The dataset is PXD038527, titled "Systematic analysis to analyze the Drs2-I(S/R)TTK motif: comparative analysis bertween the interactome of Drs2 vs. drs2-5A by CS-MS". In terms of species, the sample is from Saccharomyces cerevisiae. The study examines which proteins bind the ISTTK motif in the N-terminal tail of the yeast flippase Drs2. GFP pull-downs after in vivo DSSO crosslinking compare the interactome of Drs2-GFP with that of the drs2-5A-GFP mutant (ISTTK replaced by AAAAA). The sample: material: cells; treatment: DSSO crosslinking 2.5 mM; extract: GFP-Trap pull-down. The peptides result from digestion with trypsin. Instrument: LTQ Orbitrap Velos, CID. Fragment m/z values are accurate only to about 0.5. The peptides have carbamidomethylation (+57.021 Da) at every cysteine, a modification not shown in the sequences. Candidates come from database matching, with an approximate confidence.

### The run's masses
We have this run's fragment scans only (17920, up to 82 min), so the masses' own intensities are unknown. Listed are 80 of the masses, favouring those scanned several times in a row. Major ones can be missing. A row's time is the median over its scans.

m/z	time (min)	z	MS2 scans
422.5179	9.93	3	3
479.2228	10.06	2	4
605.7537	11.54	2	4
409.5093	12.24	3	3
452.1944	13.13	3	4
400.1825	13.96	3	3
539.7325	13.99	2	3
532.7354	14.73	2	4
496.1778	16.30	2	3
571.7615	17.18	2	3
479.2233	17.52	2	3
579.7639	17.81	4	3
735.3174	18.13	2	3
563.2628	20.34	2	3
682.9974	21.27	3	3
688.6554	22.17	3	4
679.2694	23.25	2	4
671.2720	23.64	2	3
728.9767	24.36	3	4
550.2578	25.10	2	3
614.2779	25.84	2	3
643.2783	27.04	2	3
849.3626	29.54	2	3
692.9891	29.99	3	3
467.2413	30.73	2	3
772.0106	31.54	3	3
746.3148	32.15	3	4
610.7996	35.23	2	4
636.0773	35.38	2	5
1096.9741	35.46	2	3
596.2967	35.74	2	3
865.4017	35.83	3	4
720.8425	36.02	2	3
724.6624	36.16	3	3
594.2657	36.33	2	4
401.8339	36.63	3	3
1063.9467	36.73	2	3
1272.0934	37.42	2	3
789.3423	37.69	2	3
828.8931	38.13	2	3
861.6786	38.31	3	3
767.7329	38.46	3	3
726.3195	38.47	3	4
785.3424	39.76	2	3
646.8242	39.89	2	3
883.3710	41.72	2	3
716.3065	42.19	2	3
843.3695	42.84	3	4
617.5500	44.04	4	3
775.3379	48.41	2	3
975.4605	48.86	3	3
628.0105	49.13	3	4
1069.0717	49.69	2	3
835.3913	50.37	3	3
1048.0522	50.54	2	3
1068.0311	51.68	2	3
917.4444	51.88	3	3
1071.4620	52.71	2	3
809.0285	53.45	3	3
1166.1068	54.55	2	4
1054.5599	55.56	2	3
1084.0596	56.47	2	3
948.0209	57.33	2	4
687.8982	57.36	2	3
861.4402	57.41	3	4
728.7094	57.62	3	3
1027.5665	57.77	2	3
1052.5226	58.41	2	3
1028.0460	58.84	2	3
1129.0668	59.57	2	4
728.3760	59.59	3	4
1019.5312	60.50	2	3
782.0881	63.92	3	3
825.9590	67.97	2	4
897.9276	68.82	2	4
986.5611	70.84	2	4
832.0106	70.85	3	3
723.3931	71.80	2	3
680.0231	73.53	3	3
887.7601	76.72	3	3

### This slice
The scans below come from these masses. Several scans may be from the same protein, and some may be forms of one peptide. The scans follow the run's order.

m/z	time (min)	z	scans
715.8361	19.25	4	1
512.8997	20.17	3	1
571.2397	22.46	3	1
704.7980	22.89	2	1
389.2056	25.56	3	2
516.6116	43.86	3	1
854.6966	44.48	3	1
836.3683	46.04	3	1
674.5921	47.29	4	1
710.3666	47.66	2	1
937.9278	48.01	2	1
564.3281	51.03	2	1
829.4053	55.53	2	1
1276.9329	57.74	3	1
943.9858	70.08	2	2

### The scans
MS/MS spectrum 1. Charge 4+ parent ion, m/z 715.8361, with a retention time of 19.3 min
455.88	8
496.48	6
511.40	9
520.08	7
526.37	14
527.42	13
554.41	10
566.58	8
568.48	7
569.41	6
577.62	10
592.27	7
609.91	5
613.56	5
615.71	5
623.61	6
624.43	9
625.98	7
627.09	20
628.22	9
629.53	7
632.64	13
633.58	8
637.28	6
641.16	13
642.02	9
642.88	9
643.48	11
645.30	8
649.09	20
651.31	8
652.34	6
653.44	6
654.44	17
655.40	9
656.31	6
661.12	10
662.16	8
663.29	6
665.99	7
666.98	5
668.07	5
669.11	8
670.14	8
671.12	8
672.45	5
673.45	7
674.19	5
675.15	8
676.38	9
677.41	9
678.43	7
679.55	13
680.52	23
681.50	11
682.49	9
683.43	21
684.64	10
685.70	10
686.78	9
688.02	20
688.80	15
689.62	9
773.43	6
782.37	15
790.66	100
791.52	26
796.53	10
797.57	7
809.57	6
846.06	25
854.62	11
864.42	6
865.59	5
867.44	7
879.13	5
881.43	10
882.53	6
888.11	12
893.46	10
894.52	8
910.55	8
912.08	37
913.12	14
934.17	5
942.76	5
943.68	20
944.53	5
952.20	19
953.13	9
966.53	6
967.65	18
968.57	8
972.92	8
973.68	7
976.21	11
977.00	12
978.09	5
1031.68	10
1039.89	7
Assignments: 881.43 y7; 677.41 y11^2+; 790.66 y13^2+; 854.62 y14^2+; 912.08 y15^2+; 976.21 y16^2+; 526.37 b4; 654.44 b5; 782.37 b6; 910.55 b7; 882.53 y7 M+1
Candidate: LRQQQQQQDQPEQSEQPEQHQDK - 99%
Source protein: 26S proteasome regulatory subunit RPN10 (RPN10, P38886)

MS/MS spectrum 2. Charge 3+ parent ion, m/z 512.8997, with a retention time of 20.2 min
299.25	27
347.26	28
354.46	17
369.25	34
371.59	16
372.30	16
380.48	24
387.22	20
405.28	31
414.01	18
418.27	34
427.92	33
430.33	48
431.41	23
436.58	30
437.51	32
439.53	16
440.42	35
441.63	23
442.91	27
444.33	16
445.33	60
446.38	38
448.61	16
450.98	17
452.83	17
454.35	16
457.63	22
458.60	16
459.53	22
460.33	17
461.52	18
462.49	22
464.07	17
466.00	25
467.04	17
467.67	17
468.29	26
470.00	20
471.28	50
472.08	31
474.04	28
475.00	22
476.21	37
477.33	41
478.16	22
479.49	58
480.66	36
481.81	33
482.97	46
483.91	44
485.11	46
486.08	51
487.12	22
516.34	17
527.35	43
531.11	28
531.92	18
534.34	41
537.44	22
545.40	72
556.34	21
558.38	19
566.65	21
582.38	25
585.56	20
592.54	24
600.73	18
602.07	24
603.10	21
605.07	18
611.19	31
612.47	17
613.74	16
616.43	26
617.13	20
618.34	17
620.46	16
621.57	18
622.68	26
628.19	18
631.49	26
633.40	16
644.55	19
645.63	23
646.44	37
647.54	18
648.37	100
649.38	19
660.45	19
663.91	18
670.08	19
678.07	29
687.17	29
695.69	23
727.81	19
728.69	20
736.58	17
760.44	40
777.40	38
Assignments: 405.28 y3; 534.34 y4; 648.37 y5; 777.40 y6; 299.25 b3; 430.33 b4; 545.40 b5; 646.44 b6; 760.44 b7; 445.33 b8^2+; 631.49 b11^2+; 516.34 y4-18; 647.54 b6 M+1; 649.38 y5 M+1
Candidate: KAVMDTNENEEEK - 99%
Source protein: Flavin carrier protein 2 (FLC2, P39719)

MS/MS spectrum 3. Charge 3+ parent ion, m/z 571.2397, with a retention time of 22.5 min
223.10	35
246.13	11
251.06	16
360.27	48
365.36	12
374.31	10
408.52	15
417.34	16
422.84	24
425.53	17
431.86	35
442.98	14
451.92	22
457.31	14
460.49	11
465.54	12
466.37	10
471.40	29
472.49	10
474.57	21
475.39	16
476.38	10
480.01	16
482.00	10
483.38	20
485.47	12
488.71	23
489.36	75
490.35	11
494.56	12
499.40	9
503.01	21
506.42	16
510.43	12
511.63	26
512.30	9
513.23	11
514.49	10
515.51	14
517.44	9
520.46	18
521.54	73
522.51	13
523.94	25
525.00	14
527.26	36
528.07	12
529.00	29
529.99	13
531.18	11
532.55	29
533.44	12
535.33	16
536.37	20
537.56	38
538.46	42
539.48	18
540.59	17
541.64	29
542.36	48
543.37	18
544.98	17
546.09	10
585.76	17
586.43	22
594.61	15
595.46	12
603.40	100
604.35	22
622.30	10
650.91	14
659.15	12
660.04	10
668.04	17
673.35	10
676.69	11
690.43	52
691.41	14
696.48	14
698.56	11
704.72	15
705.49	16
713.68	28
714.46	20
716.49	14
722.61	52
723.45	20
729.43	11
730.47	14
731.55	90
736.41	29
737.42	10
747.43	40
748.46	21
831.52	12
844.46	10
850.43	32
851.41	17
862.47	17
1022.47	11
Assignments: 360.27 y3; 489.36 y4; 603.40 y5; 690.43 y6; 747.43 y7; 374.31 y7^2+; 862.47 y8; 431.86 y8^2+; 731.55 y13^2+; 542.36 y14^3+; 622.30 b5; 736.41 b6; 850.43 b7; 483.38 b8^2+; 1022.47 b9; 673.35 y6-17; 457.31 b4-18; 223.10 a2; 490.35 y4 M+1; 691.41 y6 M+1; 737.42 b6 M+1; 748.46 y7 M+1; 851.41 b7 M+1
Candidate: SYSHFNNN[Deamidated]GSNENAR - 95%
Source protein: Flavin carrier protein 2 (FLC2, P39719)

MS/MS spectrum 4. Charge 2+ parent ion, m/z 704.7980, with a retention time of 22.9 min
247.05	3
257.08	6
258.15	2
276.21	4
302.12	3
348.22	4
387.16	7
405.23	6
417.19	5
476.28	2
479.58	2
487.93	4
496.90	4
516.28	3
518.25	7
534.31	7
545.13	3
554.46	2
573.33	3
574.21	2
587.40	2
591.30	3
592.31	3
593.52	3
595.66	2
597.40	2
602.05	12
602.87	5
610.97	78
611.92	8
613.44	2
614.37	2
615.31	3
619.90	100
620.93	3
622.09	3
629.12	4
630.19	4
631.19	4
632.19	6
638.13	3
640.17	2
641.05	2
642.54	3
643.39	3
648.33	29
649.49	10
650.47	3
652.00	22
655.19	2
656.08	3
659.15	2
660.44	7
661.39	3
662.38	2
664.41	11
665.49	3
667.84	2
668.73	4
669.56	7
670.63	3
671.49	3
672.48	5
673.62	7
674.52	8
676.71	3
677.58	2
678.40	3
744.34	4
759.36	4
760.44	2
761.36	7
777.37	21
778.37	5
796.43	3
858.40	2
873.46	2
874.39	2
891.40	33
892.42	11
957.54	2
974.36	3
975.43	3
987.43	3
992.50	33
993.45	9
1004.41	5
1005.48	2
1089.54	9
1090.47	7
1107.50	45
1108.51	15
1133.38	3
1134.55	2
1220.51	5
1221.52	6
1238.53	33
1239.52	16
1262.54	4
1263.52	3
Relative to scan 2, this peptide measures about 128.10 Da lighter. The peaks in common include that scan's y3, y4, y5 and y6. Shifted by that mass: that scan's b4 to 302.12 (b3 here), b5 to 417.19 (b4 here), b6 to 518.25 (b5 here).
Assignments: 276.21 y2; 405.23 y3; 534.31 y4; 648.33 y5; 777.37 y6; 891.40 y7; 992.50 y8; 1107.50 y9; 1238.53 y10; 619.90 y10^2+; 302.12 b3; 417.19 b4; 518.25 b5; 761.36 b7; 1004.41 b9; 1133.38 b10; 1262.54 b11; 516.28 y4-18; 759.36 y6-18; 873.46 y7-18; 874.39 y7-17; 975.43 y8-17; 1089.54 y9-18; 1220.51 y10-18; 1221.52 y10-17; 610.97 y10-18^2+; 614.37 b6-18; 615.31 b6-17; 744.34 b7-17; 858.40 b8-17; 987.43 b9-17; 649.49 y5 M+1; 778.37 y6 M+1; 892.42 y7 M+1; 993.45 y8 M+1; 1005.48 b9 M+1; 1108.51 y9 M+1; 1134.55 b10 M+1; 1239.52 y10 M+1; 1263.52 b11 M+1
Candidate: AVMDTNENEEEK - 99%
Source protein: Flavin carrier protein 2 (FLC2, P39719)

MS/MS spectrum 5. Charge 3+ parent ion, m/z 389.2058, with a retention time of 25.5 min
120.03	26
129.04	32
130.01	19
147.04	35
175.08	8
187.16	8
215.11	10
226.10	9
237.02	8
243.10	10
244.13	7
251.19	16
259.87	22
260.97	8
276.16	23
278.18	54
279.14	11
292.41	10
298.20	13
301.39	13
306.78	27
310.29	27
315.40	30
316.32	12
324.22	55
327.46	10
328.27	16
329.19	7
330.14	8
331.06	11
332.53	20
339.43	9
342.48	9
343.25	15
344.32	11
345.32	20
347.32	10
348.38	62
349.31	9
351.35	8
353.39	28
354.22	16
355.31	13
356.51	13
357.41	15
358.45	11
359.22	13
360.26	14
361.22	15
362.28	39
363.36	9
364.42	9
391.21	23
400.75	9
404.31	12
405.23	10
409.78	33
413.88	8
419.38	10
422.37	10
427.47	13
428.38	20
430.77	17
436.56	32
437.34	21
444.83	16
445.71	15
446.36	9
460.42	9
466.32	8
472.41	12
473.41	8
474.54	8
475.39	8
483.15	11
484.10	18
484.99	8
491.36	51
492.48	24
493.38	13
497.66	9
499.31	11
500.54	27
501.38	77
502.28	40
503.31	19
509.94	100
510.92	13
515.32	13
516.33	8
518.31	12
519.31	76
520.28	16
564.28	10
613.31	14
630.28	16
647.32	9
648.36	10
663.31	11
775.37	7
Assignments: 147.04 y1; 278.18 y2; 391.21 y3; 519.31 y4; 648.36 y5; 509.94 y8^2+; 276.16 b2; 404.31 b3; 518.31 b4; 647.32 b5; 324.22 b5^2+; 775.37 b6; 444.83 b7^2+; 129.04 y1-18; 120.03 F immonium; 520.28 y4 M+1
Candidate: FKQNEQIMK - 99%
Source protein: Protein DOP1 (DOP1, Q03921)

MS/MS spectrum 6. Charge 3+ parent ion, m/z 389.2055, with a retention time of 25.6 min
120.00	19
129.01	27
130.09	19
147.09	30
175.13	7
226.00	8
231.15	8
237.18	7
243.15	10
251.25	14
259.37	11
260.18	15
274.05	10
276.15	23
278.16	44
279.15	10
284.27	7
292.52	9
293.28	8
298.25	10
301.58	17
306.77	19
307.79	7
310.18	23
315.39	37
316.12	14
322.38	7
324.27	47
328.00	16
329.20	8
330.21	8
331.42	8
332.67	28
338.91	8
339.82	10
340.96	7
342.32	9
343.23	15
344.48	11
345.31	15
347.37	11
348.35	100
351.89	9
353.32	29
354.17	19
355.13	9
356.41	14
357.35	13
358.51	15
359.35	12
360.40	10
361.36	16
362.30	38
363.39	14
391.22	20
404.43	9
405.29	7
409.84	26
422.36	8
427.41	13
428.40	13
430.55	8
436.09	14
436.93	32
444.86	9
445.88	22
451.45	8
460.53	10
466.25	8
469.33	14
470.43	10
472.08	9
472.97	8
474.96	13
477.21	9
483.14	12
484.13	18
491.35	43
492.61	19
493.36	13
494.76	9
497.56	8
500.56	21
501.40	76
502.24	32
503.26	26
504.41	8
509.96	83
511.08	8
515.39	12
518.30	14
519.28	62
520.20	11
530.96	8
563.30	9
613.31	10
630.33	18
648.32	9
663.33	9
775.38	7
The same precursor as scan 5 and at about the same time. The peaks in common include that scan's b6, b7^2+, y1, y2, y3, y4, y5 and y8^2+.
Assignments: 147.09 y1; 278.16 y2; 391.22 y3; 519.28 y4; 648.32 y5; 445.88 y7^2+; 509.96 y8^2+; 276.15 b2; 518.30 b4; 324.27 b5^2+; 775.38 b6; 444.86 b7^2+; 520.20 y4 M+1
Candidate: FKQNEQIMK - 99%
Source protein: Protein DOP1 (DOP1, Q03921)

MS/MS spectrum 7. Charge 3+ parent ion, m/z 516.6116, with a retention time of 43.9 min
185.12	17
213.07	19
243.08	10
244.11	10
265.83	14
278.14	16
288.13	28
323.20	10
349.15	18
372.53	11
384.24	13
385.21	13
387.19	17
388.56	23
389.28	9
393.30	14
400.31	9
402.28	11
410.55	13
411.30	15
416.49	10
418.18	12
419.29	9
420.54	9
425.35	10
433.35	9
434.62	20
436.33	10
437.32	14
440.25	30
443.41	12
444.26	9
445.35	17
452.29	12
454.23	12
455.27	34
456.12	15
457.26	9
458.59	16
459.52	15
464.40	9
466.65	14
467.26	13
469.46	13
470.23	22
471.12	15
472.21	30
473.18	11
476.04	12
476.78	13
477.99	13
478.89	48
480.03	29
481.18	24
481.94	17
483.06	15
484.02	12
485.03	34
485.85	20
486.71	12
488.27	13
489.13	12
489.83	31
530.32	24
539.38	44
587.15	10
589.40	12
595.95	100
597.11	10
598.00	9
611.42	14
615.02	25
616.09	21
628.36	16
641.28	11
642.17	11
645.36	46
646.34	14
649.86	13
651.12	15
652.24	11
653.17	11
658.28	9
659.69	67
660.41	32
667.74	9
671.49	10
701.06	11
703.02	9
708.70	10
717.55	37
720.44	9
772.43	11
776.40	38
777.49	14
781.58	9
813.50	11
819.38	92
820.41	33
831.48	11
Assignments: 530.32 y4; 645.36 y5; 776.40 y6; 445.35 y7^2+; 539.38 y9^2+; 595.95 y10^2+; 659.69 y11^2+; 440.25 y11^3+; 717.55 y12^2+; 478.89 y12^3+; 772.43 b7; 452.29 b8^2+; 646.34 y5 M+1; 777.49 y6 M+1
Candidate: NDKLSTIMDNIRK - 99%
Source protein: 5'-AMP-activated protein kinase subunit gamma (SNF4, P12904)

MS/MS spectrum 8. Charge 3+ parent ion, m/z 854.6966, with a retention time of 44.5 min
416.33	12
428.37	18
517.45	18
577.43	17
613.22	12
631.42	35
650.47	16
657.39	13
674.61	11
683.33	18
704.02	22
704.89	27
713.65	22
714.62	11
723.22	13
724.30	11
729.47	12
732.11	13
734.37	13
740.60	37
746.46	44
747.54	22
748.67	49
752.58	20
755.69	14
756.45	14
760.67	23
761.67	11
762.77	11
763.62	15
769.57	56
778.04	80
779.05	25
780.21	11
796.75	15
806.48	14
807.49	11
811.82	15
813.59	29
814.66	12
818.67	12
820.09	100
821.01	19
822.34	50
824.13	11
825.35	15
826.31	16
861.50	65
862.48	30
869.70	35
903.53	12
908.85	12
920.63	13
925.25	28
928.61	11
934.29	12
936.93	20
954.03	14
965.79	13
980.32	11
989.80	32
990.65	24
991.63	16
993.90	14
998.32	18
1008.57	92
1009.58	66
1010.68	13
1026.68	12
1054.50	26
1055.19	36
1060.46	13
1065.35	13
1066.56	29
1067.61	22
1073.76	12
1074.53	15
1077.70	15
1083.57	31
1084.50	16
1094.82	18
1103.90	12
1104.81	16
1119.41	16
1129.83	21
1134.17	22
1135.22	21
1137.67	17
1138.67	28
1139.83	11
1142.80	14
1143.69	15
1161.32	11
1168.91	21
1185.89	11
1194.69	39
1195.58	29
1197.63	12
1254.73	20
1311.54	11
Assignments: 416.33 y3; 517.45 y4; 631.42 y5; 746.46 y6; 861.50 y7; 1008.57 y8; 1137.67 y9; 683.33 y11^2+; 740.60 y12^2+; 822.34 y13^2+; 577.43 b5; 806.48 b7; 1083.57 b9; 1197.63 b10; 1311.54 b11; 713.65 b12^2+; 778.04 b13^2+; 1194.69 b20^2+; 729.47 y6-17; 747.54 y6 M+1; 862.48 y7 M+1; 1009.58 y8 M+1; 1084.50 b9 M+1
Candidate: FINSDNDNYNNNEFDDNTQLR - 99%
Source protein: Protein ECM30 (ECM30, Q06673)

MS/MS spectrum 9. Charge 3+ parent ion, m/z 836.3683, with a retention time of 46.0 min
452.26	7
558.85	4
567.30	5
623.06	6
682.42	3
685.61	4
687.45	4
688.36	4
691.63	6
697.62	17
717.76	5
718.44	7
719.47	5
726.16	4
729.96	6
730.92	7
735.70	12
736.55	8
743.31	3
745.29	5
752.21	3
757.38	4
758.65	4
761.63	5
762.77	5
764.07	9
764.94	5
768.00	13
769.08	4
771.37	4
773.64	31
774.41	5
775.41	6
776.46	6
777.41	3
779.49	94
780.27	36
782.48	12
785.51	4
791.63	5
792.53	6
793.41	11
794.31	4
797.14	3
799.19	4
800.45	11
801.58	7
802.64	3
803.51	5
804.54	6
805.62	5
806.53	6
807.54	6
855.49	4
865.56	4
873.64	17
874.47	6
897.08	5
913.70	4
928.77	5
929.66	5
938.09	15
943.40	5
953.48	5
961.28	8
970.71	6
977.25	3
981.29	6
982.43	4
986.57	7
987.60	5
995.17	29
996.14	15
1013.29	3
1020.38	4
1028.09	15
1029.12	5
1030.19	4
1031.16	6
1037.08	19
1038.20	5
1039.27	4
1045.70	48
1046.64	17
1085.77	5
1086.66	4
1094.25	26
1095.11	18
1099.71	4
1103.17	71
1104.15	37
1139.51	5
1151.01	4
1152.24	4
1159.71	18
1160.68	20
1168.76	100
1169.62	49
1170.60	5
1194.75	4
Assignments: 452.26 y4; 682.42 y6; 873.64 y14^2+; 938.09 y15^2+; 995.17 y16^2+; 1045.70 y17^2+; 697.62 y17^3+; 1103.17 y18^2+; 735.70 y18^3+; 1168.76 y19^2+; 779.49 y19^3+; 1028.09 b17^2+; 1094.25 y18-18^2+; 1159.71 y19-18^2+
Candidate: AVMDTNENEEEKMFRDDTFGK isolated at M+1 - 99%
Source protein: Flavin carrier protein 2 (FLC2, P39719)

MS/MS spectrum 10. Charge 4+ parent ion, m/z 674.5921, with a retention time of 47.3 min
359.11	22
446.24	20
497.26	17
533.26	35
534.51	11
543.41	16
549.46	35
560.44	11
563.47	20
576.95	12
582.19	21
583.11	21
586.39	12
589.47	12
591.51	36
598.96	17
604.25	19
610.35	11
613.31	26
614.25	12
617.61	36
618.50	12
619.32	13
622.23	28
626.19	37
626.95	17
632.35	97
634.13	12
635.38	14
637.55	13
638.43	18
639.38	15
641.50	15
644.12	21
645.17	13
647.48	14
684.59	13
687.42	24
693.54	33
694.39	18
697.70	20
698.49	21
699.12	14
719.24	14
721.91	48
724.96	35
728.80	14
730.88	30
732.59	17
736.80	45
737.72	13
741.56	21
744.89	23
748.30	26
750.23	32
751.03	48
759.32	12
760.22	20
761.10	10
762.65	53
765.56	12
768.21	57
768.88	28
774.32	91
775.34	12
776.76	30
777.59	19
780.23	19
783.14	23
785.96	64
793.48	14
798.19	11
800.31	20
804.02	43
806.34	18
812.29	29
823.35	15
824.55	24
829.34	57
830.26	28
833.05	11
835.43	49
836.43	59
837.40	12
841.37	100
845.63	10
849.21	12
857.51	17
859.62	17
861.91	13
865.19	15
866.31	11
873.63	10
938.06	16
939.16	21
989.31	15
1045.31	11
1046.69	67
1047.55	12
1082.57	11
Assignments: 359.11 y3; 446.24 y4; 533.26 y5; 604.25 y6; 719.24 y7; 750.23 y14^2+; 785.96 y15^2+; 736.80 y20^3+; 563.47 b10^2+; 598.96 b11^2+; 783.14 b14^2+; 989.31 b18^2+; 1046.69 b19^2+; 721.91 b20^3+; 841.37 y23^3+ or b24^3+
Candidate: SSSILLNHCIALVRPEDADASSPSR - 99%
Source protein: Protein ECM30 (ECM30, Q06673)

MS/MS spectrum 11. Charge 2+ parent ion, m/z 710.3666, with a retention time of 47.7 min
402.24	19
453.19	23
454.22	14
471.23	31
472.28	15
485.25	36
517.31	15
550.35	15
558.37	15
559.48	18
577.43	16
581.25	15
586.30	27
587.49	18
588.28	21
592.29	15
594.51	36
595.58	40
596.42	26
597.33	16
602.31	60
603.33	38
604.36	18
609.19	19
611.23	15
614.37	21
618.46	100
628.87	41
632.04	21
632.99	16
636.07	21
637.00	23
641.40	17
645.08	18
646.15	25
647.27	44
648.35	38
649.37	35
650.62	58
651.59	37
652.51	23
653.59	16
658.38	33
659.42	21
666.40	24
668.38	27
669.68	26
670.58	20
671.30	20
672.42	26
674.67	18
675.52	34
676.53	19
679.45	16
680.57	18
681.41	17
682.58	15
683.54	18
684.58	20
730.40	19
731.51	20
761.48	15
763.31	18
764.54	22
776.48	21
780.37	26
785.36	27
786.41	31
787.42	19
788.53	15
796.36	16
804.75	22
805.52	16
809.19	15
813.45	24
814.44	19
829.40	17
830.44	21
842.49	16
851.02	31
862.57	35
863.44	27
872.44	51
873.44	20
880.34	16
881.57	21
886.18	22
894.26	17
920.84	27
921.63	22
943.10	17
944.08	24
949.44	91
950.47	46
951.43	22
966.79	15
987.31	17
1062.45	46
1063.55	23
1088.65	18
Assignments: 402.24 y3; 517.31 y4; 761.48 y6; 862.57 y7; 949.44 y8; 1062.45 y9; 471.23 b4; 558.37 b5; 453.19 b4-18; 950.47 y8 M+1; 1063.55 y9 M+1
Candidate: NDKLSTIMDNIR - 99%
Source protein: 5'-AMP-activated protein kinase subunit gamma (SNF4, P12904)

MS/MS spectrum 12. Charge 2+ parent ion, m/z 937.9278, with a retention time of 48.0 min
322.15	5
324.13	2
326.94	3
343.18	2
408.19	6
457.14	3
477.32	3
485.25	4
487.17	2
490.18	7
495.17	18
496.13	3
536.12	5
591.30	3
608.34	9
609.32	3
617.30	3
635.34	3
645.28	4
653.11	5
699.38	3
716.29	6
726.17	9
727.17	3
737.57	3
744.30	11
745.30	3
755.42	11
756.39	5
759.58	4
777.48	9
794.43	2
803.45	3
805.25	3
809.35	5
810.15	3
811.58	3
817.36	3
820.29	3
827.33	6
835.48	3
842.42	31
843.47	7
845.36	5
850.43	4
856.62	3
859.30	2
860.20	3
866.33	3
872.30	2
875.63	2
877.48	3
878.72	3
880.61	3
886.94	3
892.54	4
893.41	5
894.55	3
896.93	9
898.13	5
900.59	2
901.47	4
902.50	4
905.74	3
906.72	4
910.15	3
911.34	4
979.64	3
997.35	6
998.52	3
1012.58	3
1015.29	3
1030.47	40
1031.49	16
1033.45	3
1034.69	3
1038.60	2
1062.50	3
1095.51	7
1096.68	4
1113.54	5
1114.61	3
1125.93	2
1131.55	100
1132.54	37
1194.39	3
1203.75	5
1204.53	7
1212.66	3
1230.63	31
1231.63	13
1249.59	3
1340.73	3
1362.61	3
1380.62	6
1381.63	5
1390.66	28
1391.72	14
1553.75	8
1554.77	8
Assignments: 408.19 y4; 495.17 y5; 608.34 y6; 755.42 y7; 842.42 y8; 1030.47 y10; 1131.55 y11; 1230.63 y12; 1390.66 y13; 1553.75 y14; 777.48 y14^2+; 322.15 b3; 485.25 b4; 645.28 b5; 744.30 b6; 845.36 b7; 1033.45 b9; 1380.62 b12; 477.32 y5-18; 591.30 y6-17; 1012.58 y10-18; 1113.54 y11-18; 1212.66 y12-18; 726.17 b6-18; 827.33 b7-18; 1249.59 b11-18; 1362.61 b12-18; 457.14 a4; 617.30 a5; 716.29 a6; 817.36 a7; 496.13 y5 M+1; 609.32 y6 M+1; 727.17 b6-18 M+1; 745.30 b6 M+1; 756.39 y7 M+1; 843.47 y8 M+1; 1031.49 y10 M+1; 1132.54 y11 M+1; 1231.63 y12 M+1; 1381.63 b12 M+1; 1391.72 y13 M+1
Candidate: TGYYCVTTSSFISSSSK - 99%
Source protein: Uncharacterized membrane protein YHL071W (YHL017W, P38745)

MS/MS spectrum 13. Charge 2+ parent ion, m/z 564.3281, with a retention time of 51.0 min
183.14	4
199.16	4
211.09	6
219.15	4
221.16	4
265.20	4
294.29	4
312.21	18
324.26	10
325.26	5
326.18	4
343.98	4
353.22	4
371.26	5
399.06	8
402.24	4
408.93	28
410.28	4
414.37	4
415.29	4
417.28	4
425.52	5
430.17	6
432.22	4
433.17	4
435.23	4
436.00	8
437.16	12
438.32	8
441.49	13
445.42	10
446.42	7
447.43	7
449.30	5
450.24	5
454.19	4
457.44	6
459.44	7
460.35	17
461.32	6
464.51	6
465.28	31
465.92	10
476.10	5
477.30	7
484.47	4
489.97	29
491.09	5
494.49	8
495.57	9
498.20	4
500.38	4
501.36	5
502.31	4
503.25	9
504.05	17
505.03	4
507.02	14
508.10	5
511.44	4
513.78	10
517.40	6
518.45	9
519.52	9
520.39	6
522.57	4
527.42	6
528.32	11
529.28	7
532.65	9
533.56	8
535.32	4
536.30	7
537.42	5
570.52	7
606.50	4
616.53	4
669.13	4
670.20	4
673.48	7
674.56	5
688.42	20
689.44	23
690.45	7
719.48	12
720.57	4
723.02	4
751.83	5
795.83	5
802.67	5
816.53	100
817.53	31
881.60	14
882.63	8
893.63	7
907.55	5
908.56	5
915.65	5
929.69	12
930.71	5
Assignments: 719.48 y6; 816.53 y7; 408.93 y7^2+; 929.69 y8; 465.28 y8^2+; 513.78 y9^2+; 199.16 b2; 312.21 b3; 294.29 b3-18; 720.57 y6 M+1; 817.53 y7 M+1; 930.71 y8 M+1
Candidate: TPLPLCSVIK - 98%
Source protein: Chitin synthase export chaperone (CHS7, P38843)

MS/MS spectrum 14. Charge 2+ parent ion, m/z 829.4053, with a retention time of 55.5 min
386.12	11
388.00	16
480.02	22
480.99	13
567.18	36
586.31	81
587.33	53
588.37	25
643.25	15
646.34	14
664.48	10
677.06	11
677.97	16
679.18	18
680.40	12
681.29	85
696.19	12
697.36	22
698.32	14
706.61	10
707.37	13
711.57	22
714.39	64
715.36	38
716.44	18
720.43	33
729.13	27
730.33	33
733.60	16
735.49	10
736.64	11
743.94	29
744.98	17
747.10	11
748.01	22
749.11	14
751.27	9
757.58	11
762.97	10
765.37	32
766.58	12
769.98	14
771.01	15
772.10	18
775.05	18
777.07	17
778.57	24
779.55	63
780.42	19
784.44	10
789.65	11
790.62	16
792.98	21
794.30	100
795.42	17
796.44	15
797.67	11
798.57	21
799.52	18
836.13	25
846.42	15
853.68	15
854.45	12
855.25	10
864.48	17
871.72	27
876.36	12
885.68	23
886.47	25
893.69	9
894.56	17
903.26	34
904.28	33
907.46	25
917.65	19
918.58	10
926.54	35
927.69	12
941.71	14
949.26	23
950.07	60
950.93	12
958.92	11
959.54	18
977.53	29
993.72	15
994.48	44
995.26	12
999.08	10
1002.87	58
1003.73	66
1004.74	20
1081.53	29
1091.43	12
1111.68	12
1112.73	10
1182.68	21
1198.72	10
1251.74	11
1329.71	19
Assignments: 567.18 y4; 681.29 y5; 794.30 y6; 907.46 y7; 994.48 y8; 1081.53 y9; 1182.68 y10; 1329.71 y11; 664.48 b6; 751.27 b7; 864.48 b8; 977.53 b9; 646.34 b6-18; 846.42 b8-18; 959.54 b9-18; 795.42 y6 M+1
Candidate: SIQFTSSLLNCTMR - 99%
Source protein: Protein ECM30 (ECM30, Q06673)

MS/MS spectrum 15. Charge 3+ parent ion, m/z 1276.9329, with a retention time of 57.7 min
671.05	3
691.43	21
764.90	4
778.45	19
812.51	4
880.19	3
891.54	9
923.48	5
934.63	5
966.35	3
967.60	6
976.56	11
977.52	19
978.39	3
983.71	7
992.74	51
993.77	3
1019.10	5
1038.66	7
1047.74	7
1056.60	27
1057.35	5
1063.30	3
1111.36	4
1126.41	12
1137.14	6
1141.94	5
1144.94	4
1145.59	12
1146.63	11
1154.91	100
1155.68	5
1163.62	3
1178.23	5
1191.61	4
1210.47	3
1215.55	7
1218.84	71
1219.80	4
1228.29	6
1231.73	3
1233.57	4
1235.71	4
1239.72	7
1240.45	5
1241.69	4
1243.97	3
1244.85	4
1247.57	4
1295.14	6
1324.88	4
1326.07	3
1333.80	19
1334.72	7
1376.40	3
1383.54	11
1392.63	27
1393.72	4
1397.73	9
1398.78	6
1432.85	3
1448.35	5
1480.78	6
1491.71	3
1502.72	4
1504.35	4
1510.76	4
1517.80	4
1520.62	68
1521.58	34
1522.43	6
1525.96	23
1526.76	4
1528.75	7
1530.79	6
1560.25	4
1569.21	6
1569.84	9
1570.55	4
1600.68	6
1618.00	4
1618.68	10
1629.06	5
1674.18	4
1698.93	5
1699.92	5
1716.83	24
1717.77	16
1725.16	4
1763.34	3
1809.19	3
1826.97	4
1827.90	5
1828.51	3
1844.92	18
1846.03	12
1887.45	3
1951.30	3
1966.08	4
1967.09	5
Assignments: 691.43 y5; 778.45 y6; 891.54 y7; 1038.66 y8; 1239.72 y11; 1397.73 y13; 1528.75 y14; 1698.93 y16; 992.74 y19^2+; 1154.91 y22^2+; 1218.84 y23^2+; 1333.80 y25^2+; 1383.54 y26^2+; 1392.63 b13; 1520.62 b14; 1716.83 b16; 1844.92 b17; 1295.14 b25^2+; 1525.96 b30^2+; 1763.34 b34^2+; 1510.76 y14-18; 1502.72 b14-18; 1600.68 b15-17; 1056.60 y20^2+ or b20-18^2+; 1145.59 y22-18^2+ or b11-17; 1393.72 b13 M+1; 1398.78 y13 M+1; 1521.58 b14 M+1; 1699.92 y16 M+1; 1717.77 b16 M+1; 1846.03 b17 M+1
Candidate: QNSSPFDASEVTEQPVQPTSAVMGTGGSFLSPQYQR isolated at M+1 - 98%
Source protein: Flavin carrier protein 2 (FLC2, P39719)

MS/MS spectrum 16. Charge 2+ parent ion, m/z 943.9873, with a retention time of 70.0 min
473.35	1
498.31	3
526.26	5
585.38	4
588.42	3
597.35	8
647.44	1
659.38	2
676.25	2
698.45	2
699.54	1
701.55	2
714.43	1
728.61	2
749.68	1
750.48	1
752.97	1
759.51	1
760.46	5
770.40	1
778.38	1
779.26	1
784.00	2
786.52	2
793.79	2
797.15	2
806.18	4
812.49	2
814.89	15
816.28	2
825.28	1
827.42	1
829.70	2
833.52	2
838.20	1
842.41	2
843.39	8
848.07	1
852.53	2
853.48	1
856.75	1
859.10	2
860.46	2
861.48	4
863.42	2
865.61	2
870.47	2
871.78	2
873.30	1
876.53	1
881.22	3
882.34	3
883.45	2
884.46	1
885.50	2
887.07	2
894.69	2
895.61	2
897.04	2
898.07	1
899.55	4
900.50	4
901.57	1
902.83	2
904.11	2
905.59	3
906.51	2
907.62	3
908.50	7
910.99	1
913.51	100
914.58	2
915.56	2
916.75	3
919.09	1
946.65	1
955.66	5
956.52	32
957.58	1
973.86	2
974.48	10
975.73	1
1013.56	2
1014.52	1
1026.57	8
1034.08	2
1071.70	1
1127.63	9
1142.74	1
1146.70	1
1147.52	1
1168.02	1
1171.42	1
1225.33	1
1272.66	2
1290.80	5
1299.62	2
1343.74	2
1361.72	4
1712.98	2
Assignments: 588.42 y5; 913.51 y8; 1026.57 y9; 1127.63 y10; 1290.80 y11; 1361.72 y12; 814.89 y15^2+; 526.26 b5; 597.35 b6; 760.46 b7; 861.48 b8; 974.48 b9; 895.61 y8-18; 1343.74 y12-18; 843.39 b8-18; 956.52 b9-18; 498.31 a5; 914.58 y8 M+1
Candidate: [Gln->pyro-Glu]-QFPGIAYTIPDLDAQVR - 99%
Source protein: Flavin carrier protein 2 (FLC2, P39719)

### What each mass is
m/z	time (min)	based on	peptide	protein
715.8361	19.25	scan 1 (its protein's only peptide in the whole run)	LRQQQQQQDQPEQSEQPEQHQDK	RPN10 (rests on one peptide)
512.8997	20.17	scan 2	KAVMDTNENEEEK	FLC2
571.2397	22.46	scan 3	SYSHFNNN[Deamidated]GSNENAR	FLC2
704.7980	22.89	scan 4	AVMDTNENEEEK	FLC2
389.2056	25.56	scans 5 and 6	FKQNEQIMK	DOP1
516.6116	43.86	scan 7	NDKLSTIMDNIRK	SNF4
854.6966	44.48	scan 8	FINSDNDNYNNNEFDDNTQLR	ECM30
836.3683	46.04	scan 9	AVMDTNENEEEKMFRDDTFGK isolated at M+1	FLC2
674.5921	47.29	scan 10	SSSILLNHCIALVRPEDADASSPSR	ECM30
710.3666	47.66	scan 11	NDKLSTIMDNIR	SNF4
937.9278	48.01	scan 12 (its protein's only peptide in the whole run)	TGYYCVTTSSFISSSSK	YHL017W (rests on one peptide)
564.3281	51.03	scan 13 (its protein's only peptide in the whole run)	TPLPLCSVIK	CHS7 (rests on one peptide)
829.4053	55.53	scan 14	SIQFTSSLLNCTMR	ECM30
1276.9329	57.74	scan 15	QNSSPFDASEVTEQPVQPTSAVMGTGGSFLSPQYQR isolated at M+1	FLC2
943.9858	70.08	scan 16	[Gln->pyro-Glu]-QFPGIAYTIPDLDAQVR	FLC2

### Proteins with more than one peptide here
- Scans 2, 3, 4, 9, 15 and 16: 6 peptides of Flavin carrier protein 2 (FLC2, P39719). These scans cover residues 133-149, 650-671, 694-729 and 763-777 of its 783 residues.
- Scans 7 and 11: 2 peptides of 5'-AMP-activated protein kinase subunit gamma (SNF4, P12904). These scans cover residues 277-289 of its 322 residues.
- Scans 8, 10 and 14: 3 peptides of Protein ECM30 (ECM30, Q06673). These scans cover residues 8-32, 286-299 and 1246-1266 of its 1274 residues.